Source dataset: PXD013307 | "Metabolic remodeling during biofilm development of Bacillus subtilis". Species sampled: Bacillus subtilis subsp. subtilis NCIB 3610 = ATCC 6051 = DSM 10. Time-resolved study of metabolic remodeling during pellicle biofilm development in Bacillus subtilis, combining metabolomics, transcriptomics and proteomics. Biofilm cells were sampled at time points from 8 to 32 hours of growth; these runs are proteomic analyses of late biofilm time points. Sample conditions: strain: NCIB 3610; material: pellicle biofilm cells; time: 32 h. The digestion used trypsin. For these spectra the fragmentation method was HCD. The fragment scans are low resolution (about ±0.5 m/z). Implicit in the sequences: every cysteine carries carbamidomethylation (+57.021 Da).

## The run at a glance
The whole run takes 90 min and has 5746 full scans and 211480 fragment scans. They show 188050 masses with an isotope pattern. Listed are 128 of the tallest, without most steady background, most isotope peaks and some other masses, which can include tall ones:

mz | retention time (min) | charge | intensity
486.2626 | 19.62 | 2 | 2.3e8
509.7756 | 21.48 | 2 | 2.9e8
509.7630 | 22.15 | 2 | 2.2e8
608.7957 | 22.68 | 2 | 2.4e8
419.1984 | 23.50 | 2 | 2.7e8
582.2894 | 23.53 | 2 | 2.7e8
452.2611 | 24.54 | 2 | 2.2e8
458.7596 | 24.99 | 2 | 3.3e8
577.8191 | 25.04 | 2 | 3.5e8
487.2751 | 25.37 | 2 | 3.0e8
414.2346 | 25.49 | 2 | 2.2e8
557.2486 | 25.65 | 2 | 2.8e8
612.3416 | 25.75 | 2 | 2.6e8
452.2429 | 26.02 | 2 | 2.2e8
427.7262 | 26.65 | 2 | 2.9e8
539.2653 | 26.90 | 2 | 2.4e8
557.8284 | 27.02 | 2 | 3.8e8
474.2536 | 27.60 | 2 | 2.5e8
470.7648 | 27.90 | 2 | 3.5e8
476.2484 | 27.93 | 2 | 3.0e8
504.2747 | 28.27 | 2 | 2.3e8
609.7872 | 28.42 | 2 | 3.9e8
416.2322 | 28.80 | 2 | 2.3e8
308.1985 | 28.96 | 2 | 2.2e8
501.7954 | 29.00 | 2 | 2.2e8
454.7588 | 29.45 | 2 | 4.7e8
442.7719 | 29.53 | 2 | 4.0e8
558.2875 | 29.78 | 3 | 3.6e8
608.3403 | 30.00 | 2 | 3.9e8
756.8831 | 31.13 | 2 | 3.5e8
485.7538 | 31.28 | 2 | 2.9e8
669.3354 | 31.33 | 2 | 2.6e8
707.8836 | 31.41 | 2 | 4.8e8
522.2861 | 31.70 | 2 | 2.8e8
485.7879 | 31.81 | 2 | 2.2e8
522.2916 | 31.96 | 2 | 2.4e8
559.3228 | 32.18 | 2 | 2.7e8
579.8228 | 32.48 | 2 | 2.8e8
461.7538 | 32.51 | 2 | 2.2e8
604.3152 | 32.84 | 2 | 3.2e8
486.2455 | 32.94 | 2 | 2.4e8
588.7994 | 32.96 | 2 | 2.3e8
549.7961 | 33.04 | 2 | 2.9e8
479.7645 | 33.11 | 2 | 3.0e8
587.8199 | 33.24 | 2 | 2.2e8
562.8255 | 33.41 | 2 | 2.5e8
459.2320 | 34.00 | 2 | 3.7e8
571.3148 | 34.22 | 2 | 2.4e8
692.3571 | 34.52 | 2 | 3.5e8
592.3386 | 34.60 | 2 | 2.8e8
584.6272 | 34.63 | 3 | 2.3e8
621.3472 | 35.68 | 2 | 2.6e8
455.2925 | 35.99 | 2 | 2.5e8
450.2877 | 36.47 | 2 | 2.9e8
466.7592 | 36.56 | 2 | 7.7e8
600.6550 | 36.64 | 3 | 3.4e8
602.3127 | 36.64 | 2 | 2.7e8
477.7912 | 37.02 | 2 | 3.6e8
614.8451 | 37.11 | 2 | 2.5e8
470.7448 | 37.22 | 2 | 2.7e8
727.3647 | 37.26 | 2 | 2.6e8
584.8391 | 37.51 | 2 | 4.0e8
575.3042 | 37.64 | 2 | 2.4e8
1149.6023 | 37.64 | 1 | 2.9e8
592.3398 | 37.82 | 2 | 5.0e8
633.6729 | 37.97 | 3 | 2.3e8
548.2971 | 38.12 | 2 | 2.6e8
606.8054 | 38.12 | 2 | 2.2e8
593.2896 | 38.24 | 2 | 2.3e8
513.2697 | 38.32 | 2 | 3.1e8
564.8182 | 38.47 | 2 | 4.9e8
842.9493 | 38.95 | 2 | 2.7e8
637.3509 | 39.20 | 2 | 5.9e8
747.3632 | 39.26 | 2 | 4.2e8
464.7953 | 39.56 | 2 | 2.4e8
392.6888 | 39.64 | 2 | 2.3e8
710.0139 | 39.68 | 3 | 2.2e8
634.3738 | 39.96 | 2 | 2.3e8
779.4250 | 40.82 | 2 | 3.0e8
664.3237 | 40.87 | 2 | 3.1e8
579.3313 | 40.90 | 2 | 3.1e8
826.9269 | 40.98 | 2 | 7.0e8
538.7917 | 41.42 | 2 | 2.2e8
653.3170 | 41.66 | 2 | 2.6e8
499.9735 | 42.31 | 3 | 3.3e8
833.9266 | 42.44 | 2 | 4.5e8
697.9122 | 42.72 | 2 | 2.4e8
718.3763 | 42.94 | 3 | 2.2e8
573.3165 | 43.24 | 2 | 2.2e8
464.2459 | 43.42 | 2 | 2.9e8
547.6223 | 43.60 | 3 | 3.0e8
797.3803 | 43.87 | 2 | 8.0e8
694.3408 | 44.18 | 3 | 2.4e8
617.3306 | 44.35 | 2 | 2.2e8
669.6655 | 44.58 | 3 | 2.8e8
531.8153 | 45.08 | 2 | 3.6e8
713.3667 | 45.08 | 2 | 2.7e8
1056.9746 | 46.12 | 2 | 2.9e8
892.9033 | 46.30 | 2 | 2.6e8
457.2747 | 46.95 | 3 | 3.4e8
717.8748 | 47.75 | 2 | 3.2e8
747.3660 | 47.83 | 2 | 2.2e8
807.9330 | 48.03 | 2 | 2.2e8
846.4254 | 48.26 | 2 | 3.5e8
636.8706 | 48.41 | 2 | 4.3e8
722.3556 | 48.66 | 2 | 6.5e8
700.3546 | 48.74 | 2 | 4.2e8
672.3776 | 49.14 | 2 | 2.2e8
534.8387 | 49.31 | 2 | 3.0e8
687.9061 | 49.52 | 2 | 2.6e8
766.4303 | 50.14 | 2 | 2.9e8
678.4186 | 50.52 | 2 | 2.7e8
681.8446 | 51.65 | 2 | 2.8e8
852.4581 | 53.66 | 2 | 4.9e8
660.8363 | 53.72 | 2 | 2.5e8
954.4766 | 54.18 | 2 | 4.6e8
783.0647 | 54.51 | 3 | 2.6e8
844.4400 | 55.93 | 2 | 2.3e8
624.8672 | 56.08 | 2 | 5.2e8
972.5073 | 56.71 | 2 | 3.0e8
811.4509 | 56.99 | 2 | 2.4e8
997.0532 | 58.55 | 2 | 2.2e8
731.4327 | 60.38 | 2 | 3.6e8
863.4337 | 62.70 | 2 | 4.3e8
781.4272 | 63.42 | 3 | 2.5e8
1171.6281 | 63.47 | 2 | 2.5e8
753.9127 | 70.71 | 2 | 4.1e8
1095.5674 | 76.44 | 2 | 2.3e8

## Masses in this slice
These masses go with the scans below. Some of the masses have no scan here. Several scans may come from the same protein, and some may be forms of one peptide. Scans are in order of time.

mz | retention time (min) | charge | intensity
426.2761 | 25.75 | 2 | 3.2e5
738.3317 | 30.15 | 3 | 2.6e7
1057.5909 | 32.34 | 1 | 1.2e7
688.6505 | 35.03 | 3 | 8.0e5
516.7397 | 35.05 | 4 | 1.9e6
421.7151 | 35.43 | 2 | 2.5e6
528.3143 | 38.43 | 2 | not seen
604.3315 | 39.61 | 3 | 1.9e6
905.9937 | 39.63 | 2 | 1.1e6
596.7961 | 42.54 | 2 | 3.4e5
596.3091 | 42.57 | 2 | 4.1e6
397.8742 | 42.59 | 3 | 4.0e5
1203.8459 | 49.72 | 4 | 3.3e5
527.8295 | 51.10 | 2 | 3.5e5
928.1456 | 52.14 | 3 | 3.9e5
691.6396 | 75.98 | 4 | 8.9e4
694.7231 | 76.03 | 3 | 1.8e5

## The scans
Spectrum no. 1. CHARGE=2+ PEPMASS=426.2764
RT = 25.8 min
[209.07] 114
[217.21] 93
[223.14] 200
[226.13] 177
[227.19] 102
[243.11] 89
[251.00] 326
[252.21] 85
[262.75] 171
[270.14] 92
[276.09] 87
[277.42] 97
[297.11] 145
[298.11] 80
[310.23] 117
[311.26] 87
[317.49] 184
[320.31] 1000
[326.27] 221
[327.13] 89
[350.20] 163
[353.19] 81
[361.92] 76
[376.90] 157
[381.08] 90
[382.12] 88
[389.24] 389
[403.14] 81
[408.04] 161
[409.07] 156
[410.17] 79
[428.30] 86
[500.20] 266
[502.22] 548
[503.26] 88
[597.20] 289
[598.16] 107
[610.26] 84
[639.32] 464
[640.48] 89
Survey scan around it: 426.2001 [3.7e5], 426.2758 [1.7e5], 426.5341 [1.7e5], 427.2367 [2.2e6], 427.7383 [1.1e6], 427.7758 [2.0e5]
Explained peaks:
y(2)+ 276.09
y(5)++ 320.31
b(3)+ 350.20
y(6)++ 376.90
y(3)+ 389.24
y(4)+ 502.22
y(4)+ M+1 503.26
y(5)+ 639.32
y(5)+ M+1 640.48
Suggested sequence: VIHIITR, almost certain, 98%
Source protein: Uncharacterized protein YpgQ (ypgQ, P54168)

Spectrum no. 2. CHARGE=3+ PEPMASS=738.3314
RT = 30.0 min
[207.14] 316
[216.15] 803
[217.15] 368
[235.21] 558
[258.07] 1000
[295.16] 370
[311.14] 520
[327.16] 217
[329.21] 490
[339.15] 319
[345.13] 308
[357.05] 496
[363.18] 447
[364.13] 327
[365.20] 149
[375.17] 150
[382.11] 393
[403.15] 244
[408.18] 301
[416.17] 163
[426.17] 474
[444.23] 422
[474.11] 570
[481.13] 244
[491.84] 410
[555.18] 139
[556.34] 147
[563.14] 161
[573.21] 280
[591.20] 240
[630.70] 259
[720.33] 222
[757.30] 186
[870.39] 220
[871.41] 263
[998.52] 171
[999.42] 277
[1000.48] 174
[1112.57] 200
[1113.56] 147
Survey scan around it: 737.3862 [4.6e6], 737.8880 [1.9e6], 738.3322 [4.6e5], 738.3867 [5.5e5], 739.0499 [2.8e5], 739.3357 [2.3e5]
Explained peaks: no assignments
Suggested sequence: no reliable match

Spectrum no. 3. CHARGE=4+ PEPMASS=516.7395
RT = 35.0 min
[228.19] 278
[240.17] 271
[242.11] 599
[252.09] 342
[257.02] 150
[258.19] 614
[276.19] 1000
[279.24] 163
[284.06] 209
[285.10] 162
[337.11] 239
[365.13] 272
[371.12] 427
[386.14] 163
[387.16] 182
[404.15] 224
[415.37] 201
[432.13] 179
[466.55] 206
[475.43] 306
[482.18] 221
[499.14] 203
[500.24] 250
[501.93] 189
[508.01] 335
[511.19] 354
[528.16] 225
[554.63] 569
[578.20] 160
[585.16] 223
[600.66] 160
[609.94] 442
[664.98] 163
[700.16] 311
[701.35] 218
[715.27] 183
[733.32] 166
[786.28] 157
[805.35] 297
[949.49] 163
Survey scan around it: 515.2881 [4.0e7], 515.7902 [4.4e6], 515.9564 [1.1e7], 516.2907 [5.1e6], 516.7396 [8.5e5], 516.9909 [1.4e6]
Explained peaks:
b(3)+ 252.09
y(2)+ 284.06
a(4)+ 337.11
b(4)+ 365.13
b(8)++ 415.37
y(7)++ 475.43
b(5)+ 528.16
y(9)++ 554.63
y(4)+ 578.20
b(6)+ 585.16
b(7)+ 700.16
y(5)+ 715.27
y(6)+ 786.28
y(7)+ 949.49
Suggested sequence: GHGLYGDEQSAYAHFFHK, almost certain, 99%
Source protein: Uncharacterized protein YpgQ (ypgQ, P54168)

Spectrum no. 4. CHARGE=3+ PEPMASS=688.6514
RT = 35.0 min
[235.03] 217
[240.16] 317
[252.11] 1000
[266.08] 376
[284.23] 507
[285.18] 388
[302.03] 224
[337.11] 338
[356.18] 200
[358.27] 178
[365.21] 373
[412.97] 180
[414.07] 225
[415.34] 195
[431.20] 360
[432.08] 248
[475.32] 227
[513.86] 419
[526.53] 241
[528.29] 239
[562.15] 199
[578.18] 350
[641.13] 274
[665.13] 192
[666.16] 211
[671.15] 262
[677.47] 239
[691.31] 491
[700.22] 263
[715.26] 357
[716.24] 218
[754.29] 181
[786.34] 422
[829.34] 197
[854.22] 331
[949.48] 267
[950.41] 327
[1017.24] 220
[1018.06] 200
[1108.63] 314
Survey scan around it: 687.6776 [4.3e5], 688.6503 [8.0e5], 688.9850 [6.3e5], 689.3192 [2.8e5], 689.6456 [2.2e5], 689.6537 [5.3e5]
Same neutral mass as scan 3, in a different charge state and at about the same time. Shared peaks include scan 3's b(7)+, b(8)++, y(2)+, y(4)+, y(5)+, y(6)+, y(7)+ and y(7)++.
Explained peaks:
b(3)+ 252.11
y(2)-H2O+ 266.08
y(2)+ 284.23
y(5)++ 358.27
b(4)+ 365.21
b(8)++ 415.34
y(3)+ 431.20
y(7)++ 475.32
b(10)-H2O++ 513.86
b(5)+ 528.29
y(4)+ 578.18
b(7)+ 700.22
y(5)+ 715.26
y(5)+ M+1 716.24
y(6)+ 786.34
b(8)+ 829.34
y(7)+ 949.48
b(17)-H2O++ 950.41
Suggested sequence: GHGLYGDEQSAYAHFFHK, almost certain, 99%
Source protein: Uncharacterized protein YpgQ (ypgQ, P54168)

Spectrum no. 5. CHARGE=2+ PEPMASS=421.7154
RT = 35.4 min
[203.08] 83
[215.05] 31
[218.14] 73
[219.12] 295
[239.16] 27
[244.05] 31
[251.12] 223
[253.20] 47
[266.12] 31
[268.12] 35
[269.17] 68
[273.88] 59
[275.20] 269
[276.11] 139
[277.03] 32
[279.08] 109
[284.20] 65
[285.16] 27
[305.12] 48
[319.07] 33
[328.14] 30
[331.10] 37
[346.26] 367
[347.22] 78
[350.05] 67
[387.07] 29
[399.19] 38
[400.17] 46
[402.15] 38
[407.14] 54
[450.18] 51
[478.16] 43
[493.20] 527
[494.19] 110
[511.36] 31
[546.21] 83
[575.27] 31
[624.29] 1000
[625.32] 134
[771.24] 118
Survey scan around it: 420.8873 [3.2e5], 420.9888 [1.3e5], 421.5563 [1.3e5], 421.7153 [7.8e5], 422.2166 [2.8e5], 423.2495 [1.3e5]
Explained peaks:
y(2)+ 218.14
b(2)+ 219.12
y(3)+ 275.20
y(4)-H2O+ 328.14
y(4)+ 346.26
b(3)+ 350.05
y(5)+ 493.20
y(5)+ M+1 494.19
y(6)+ 624.29
b(6)+ 625.32
y(7)+ 771.24
Suggested sequence: AFMFAGAK, almost certain, 99%
Source protein: Uncharacterized protein YpgQ (ypgQ, P54168)

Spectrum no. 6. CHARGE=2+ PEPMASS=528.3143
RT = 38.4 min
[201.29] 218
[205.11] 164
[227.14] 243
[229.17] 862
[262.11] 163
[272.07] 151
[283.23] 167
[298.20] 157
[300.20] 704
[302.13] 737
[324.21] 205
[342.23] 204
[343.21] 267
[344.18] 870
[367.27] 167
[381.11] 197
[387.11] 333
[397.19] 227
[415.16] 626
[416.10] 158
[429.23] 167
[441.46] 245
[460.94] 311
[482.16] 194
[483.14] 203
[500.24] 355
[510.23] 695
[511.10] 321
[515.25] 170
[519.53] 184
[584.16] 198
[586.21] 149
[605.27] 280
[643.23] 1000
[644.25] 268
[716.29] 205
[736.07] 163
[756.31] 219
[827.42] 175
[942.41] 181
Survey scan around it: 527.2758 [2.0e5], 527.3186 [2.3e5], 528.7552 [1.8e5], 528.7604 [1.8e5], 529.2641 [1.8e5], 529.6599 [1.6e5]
Explained peaks:
b(2)+ 229.17
a(3)+ 272.07
b(3)+ 300.20
y(3)-NH3+ 342.23
y(5)+ 515.25
precursor-H2O++ 519.53
y(6)+ 586.21
y(7)+ 643.23
y(7)+ M+1 644.25
y(8)+ 756.31
y(9)+ 827.42
y(10)+ 942.41
Suggested sequence: LDAIGAVGIAR, almost certain, 99%
Source protein: Uncharacterized protein YpgQ (ypgQ, P54168)

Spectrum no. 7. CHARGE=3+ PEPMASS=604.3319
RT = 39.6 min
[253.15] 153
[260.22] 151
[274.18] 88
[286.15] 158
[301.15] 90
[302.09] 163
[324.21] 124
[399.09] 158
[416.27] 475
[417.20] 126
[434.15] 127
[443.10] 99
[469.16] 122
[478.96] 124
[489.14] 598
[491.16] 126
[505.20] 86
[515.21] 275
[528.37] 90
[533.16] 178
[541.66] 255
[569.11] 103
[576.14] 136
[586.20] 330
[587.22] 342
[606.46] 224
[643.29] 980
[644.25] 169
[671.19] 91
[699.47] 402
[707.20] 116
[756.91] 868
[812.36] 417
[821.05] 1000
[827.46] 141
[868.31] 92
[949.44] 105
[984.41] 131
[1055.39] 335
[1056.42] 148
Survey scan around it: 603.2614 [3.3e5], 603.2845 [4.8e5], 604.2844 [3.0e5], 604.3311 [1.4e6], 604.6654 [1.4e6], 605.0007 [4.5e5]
Against scan 6, this peptide measures about 755.36 Da heavier. Shared peaks include scan 6's y(5)+, y(6)+, y(7)+ and y(9)+. Moved by the same mass: that scan's b(2)+ to 984.41 (b(9)+ here), b(3)+ to 1055.39 (b(10)+ here).
Explained peaks:
y(4)+ 416.27
y(4)+ M+1 417.20
y(13)+++ 443.10
y(15)+++ 505.20
y(5)+ 515.21
y(11)++ or b(10)++ 528.37
y(6)+ 586.20
y(12)++ 606.46
y(7)+ 643.29
y(7)+ M+1 644.25
y(14)++ 699.47
y(15)++ 756.91
y(16)++ 821.05
y(9)+ 827.46
b(9)+ 984.41
b(10)+ 1055.39
b(10)+ M+1 1056.42
Suggested sequence: AVQDADRLDAIGAVGIAR, almost certain, 99%
Source protein: Uncharacterized protein YpgQ (ypgQ, P54168)

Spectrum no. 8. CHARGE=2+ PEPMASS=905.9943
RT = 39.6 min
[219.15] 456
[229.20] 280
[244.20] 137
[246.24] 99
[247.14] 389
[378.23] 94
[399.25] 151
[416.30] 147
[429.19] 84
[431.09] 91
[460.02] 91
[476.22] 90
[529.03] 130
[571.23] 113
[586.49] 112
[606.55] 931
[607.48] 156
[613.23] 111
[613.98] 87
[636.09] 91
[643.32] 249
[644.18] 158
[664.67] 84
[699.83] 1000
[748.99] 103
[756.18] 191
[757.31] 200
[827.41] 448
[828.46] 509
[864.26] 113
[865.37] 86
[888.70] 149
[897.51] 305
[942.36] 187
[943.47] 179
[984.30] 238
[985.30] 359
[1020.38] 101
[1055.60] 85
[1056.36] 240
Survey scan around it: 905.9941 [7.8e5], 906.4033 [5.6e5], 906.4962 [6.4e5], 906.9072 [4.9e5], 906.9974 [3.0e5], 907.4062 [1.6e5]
Same neutral mass as scan 7, in a different charge state and at about the same time. The peaks in common include that scan's b(9)+, y(4)+, y(7)+, y(9)+, y(12)++ and y(14)++.
Explained peaks:
y(2)+ 246.24
y(4)+ 416.30
y(12)++ 606.55
b(12)++ 613.23
y(7)+ 643.32
y(14)++ 699.83
b(7)+ or y(8)+ 756.18
y(9)+ 827.41
y(10)+ 942.36
b(9)+ 984.30
y(11)+ 1055.60
Suggested sequence: AVQDADRLDAIGAVGIAR, almost certain, 99%
Source protein: Uncharacterized protein YpgQ (ypgQ, P54168)

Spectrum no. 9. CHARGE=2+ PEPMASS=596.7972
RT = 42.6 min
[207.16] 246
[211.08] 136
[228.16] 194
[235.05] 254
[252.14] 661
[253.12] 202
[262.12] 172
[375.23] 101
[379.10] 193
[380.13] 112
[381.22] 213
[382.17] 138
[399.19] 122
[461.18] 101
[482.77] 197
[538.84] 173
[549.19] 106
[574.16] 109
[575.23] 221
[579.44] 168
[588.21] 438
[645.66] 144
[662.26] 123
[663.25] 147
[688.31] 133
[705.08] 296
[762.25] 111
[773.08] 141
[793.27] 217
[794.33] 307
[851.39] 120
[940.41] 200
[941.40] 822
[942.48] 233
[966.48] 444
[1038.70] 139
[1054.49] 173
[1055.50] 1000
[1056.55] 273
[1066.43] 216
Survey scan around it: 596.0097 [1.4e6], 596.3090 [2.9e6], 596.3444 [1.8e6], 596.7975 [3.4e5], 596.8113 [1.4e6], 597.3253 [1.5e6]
Explained peaks:
b(2)-NH3+ 235.05
b(2)+ 252.14
b(3)+ 399.19
y(5)+ 663.25
y(6)+ 794.33
y(7)+ 941.40
y(7)+ M+1 942.48
y(8)+ 1055.50
y(8)+ M+1 1056.55
Suggested sequence: HNFMLQ[Deamidated]FVR, less likely, 35% / HN[Deamidated]FMLQFVR, less likely, 10% / HNFMLQFVR via the M+1 peak, less likely, 5%
Source protein: Uncharacterized protein YpgQ (ypgQ, P54168), if the peptide is right

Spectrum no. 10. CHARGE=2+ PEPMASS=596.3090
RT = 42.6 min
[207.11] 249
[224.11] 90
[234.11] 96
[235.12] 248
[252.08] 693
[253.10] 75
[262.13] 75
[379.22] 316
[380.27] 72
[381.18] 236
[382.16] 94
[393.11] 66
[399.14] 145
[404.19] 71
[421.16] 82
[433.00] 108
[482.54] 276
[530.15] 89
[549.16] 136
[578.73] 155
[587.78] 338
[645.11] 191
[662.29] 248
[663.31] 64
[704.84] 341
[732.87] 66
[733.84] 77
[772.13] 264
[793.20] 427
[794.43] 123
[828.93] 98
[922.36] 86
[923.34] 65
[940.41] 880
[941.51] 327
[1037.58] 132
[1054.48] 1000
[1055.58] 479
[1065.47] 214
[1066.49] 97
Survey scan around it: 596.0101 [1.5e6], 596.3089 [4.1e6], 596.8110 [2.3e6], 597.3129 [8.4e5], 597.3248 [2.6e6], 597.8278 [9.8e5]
Explained peaks:
a(2)+ 224.11
b(2)-H2O+ 234.11
b(2)-NH3+ 235.12
b(2)+ 252.08
b(3)-H2O+ 381.18
b(3)+ 399.14
y(3)-NH3+ 404.19
y(3)+ 421.16
b(4)+ 530.15
y(4)+ 549.16
y(5)+ 662.29
y(5)+ M+1 663.31
y(6)+ 793.20
y(7)+ 940.41
y(7)+ M+1 941.51
y(8)+ 1054.48
y(8)+ M+1 1055.58
Suggested sequence: HNFMLQFVR, almost certain, 99%
Source protein: Uncharacterized protein YpgQ (ypgQ, P54168)

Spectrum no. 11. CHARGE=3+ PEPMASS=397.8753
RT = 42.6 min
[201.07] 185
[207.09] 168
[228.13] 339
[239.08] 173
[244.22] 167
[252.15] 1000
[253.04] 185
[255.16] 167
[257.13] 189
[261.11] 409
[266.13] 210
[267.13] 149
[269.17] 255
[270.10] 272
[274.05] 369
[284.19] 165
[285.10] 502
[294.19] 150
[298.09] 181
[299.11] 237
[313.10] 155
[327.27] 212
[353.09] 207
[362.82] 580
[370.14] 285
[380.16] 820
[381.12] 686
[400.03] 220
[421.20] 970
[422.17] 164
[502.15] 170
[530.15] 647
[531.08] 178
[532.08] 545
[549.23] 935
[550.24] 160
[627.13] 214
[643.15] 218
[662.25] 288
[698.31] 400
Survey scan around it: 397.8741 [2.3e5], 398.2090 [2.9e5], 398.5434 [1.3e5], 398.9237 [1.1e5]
Same neutral mass as scan 10, in a different charge state and at about the same time. Recurring here: that scan's b(2)+, b(4)+, y(3)+, y(4)+ and y(5)+.
Explained peaks:
b(2)+ 252.15
y(2)+ 274.05
b(5)-H2O++ 313.10
y(3)+ 421.20
y(3)+ M+1 422.17
b(4)+ 530.15
b(4)+ M+1 531.08
y(4)+ 549.23
y(4)+ M+1 550.24
b(5)+ 643.15
y(5)+ 662.25
Suggested sequence: HNFMLQFVR, almost certain, 98%
Source protein: Uncharacterized protein YpgQ (ypgQ, P54168)

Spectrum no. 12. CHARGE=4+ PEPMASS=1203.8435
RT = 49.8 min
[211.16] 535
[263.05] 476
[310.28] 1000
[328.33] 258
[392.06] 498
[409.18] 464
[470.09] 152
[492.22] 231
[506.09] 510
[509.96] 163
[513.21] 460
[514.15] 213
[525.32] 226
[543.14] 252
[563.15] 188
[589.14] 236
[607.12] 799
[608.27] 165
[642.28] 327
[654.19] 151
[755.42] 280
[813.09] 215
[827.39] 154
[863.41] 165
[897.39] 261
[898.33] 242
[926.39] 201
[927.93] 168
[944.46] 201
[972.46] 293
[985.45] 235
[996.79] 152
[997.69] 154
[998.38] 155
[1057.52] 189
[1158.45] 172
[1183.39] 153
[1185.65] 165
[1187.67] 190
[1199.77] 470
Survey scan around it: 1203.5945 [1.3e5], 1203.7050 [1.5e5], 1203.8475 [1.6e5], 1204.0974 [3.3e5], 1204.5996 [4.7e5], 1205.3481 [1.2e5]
Explained peaks: no assignments
Suggested sequence: no peptide assigned

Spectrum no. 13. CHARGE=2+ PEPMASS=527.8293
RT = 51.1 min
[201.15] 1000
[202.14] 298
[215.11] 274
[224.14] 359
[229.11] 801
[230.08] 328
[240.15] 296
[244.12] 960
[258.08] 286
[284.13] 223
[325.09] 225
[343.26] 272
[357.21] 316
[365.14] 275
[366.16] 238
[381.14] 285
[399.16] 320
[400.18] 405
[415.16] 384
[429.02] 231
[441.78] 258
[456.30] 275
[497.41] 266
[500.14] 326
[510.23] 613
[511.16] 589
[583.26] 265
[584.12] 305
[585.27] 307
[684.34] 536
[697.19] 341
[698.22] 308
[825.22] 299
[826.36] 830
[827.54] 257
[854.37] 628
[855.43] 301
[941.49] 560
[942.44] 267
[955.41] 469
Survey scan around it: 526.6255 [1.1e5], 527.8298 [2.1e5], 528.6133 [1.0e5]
Explained peaks:
b(2)+ 201.15
b(3)-H2O+ 240.15
y(2)+ 244.12
b(3)+ 258.08
y(3)+ 357.21
y(7)++ 399.16
y(4)+ 456.30
y(6)+ 684.34
y(8)+ 854.37
y(8)+ M+1 855.43
y(9)+ 941.49
y(9)+ M+1 942.44
Suggested sequence: LSGLLDVIPK, almost certain, 99%
Source protein: Putative pyruvyl transferase EpsO (epsO, P71065)

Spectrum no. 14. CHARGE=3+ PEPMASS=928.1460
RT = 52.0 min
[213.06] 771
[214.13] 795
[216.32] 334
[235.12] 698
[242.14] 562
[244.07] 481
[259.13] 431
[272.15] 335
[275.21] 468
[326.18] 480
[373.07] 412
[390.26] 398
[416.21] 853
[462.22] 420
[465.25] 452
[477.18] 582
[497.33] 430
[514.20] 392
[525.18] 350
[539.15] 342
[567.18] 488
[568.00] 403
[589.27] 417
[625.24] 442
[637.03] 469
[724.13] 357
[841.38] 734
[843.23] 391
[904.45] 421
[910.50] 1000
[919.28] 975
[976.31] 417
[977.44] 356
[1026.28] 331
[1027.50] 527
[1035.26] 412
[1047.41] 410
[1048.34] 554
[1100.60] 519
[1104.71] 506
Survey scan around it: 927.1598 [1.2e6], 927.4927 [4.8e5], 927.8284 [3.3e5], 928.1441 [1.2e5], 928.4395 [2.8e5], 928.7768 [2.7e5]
Explained peaks: no assignments
Suggested sequence: not identified

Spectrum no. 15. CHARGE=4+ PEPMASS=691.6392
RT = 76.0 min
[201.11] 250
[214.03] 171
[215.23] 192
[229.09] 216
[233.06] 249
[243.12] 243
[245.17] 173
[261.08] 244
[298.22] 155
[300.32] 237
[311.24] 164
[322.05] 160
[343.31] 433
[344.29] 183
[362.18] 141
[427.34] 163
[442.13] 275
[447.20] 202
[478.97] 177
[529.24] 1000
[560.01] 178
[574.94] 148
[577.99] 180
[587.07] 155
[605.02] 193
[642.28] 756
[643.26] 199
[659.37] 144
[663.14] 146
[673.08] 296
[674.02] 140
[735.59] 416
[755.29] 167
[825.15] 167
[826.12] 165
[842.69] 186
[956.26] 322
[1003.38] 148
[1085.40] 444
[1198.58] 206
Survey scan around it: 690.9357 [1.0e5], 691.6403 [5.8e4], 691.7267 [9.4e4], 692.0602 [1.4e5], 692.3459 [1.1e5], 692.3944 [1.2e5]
Explained peaks:
b(3)+ 300.32
b(4)+ 447.20
y(5)+ 587.07
b(6)+ 659.37
y(20)+++ 735.59
Suggested sequence: ADLFIVETAALVHDLIDVKLPDTVR, highly likely, 90%
Source protein: Uncharacterized protein YpgQ (ypgQ, P54168)

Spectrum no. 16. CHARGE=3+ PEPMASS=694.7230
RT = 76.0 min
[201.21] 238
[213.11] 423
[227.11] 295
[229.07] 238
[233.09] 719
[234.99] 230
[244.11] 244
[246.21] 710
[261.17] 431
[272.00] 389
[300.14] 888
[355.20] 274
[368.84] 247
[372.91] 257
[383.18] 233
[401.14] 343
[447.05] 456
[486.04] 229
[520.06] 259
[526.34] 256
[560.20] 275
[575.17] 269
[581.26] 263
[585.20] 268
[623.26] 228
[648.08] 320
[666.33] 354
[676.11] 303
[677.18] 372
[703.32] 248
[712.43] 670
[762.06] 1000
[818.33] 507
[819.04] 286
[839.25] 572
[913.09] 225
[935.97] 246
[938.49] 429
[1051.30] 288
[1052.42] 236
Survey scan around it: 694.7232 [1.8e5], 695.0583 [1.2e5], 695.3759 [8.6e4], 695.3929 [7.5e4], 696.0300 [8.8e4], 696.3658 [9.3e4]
Explained peaks:
y(2)-NH3+ 229.07
y(2)+ 246.21
a(3)+ 272.00
b(3)+ 300.14
b(4)+ 447.05
y(9)++ 526.34
b(5)+ 560.20
y(12)++ 648.08
y(13)-H2O++ 703.32
y(13)++ 712.43
y(14)++ 762.06
y(15)++ 818.33
y(7)+ 839.25
y(8)+ 938.49
y(9)+ 1051.30
y(9)+ M+1 1052.42
Suggested sequence: ADLFIVETAALVHDLIDVK, almost certain, 99%
Source protein: Uncharacterized protein YpgQ (ypgQ, P54168)

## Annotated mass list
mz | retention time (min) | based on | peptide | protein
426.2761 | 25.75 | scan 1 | VIHIITR | ypgQ
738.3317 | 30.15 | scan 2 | not assigned | -
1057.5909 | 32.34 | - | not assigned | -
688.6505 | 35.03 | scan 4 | GHGLYGDEQSAYAHFFHK | ypgQ
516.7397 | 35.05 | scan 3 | GHGLYGDEQSAYAHFFHK | ypgQ
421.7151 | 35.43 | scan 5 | AFMFAGAK | ypgQ
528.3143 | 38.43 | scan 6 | LDAIGAVGIAR | ypgQ
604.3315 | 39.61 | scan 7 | AVQDADRLDAIGAVGIAR | ypgQ
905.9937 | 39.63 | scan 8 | AVQDADRLDAIGAVGIAR | ypgQ
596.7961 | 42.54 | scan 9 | HNFMLQ[Deamidated]FVR (only a guess) | ypgQ, if the peptide is right
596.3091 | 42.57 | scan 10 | HNFMLQFVR | ypgQ
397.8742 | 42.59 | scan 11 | HNFMLQFVR | ypgQ
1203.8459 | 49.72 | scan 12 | not assigned | -
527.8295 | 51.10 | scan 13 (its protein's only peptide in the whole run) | LSGLLDVIPK | epsO (rests on one peptide)
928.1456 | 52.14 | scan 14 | not assigned | -
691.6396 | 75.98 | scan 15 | ADLFIVETAALVHDLIDVKLPDTVR | ypgQ
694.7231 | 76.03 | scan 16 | ADLFIVETAALVHDLIDVK | ypgQ

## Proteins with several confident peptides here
- Scans 1, 3, 4, 5, 6, 7, 8, 10, 11, 15 and 16: 8 peptides of Uncharacterized protein YpgQ (ypgQ, P54168). These scans cover residues 46-70, 93-99, 119-162 and 183-191 of its 205 residues. Scan 9 may belong here too.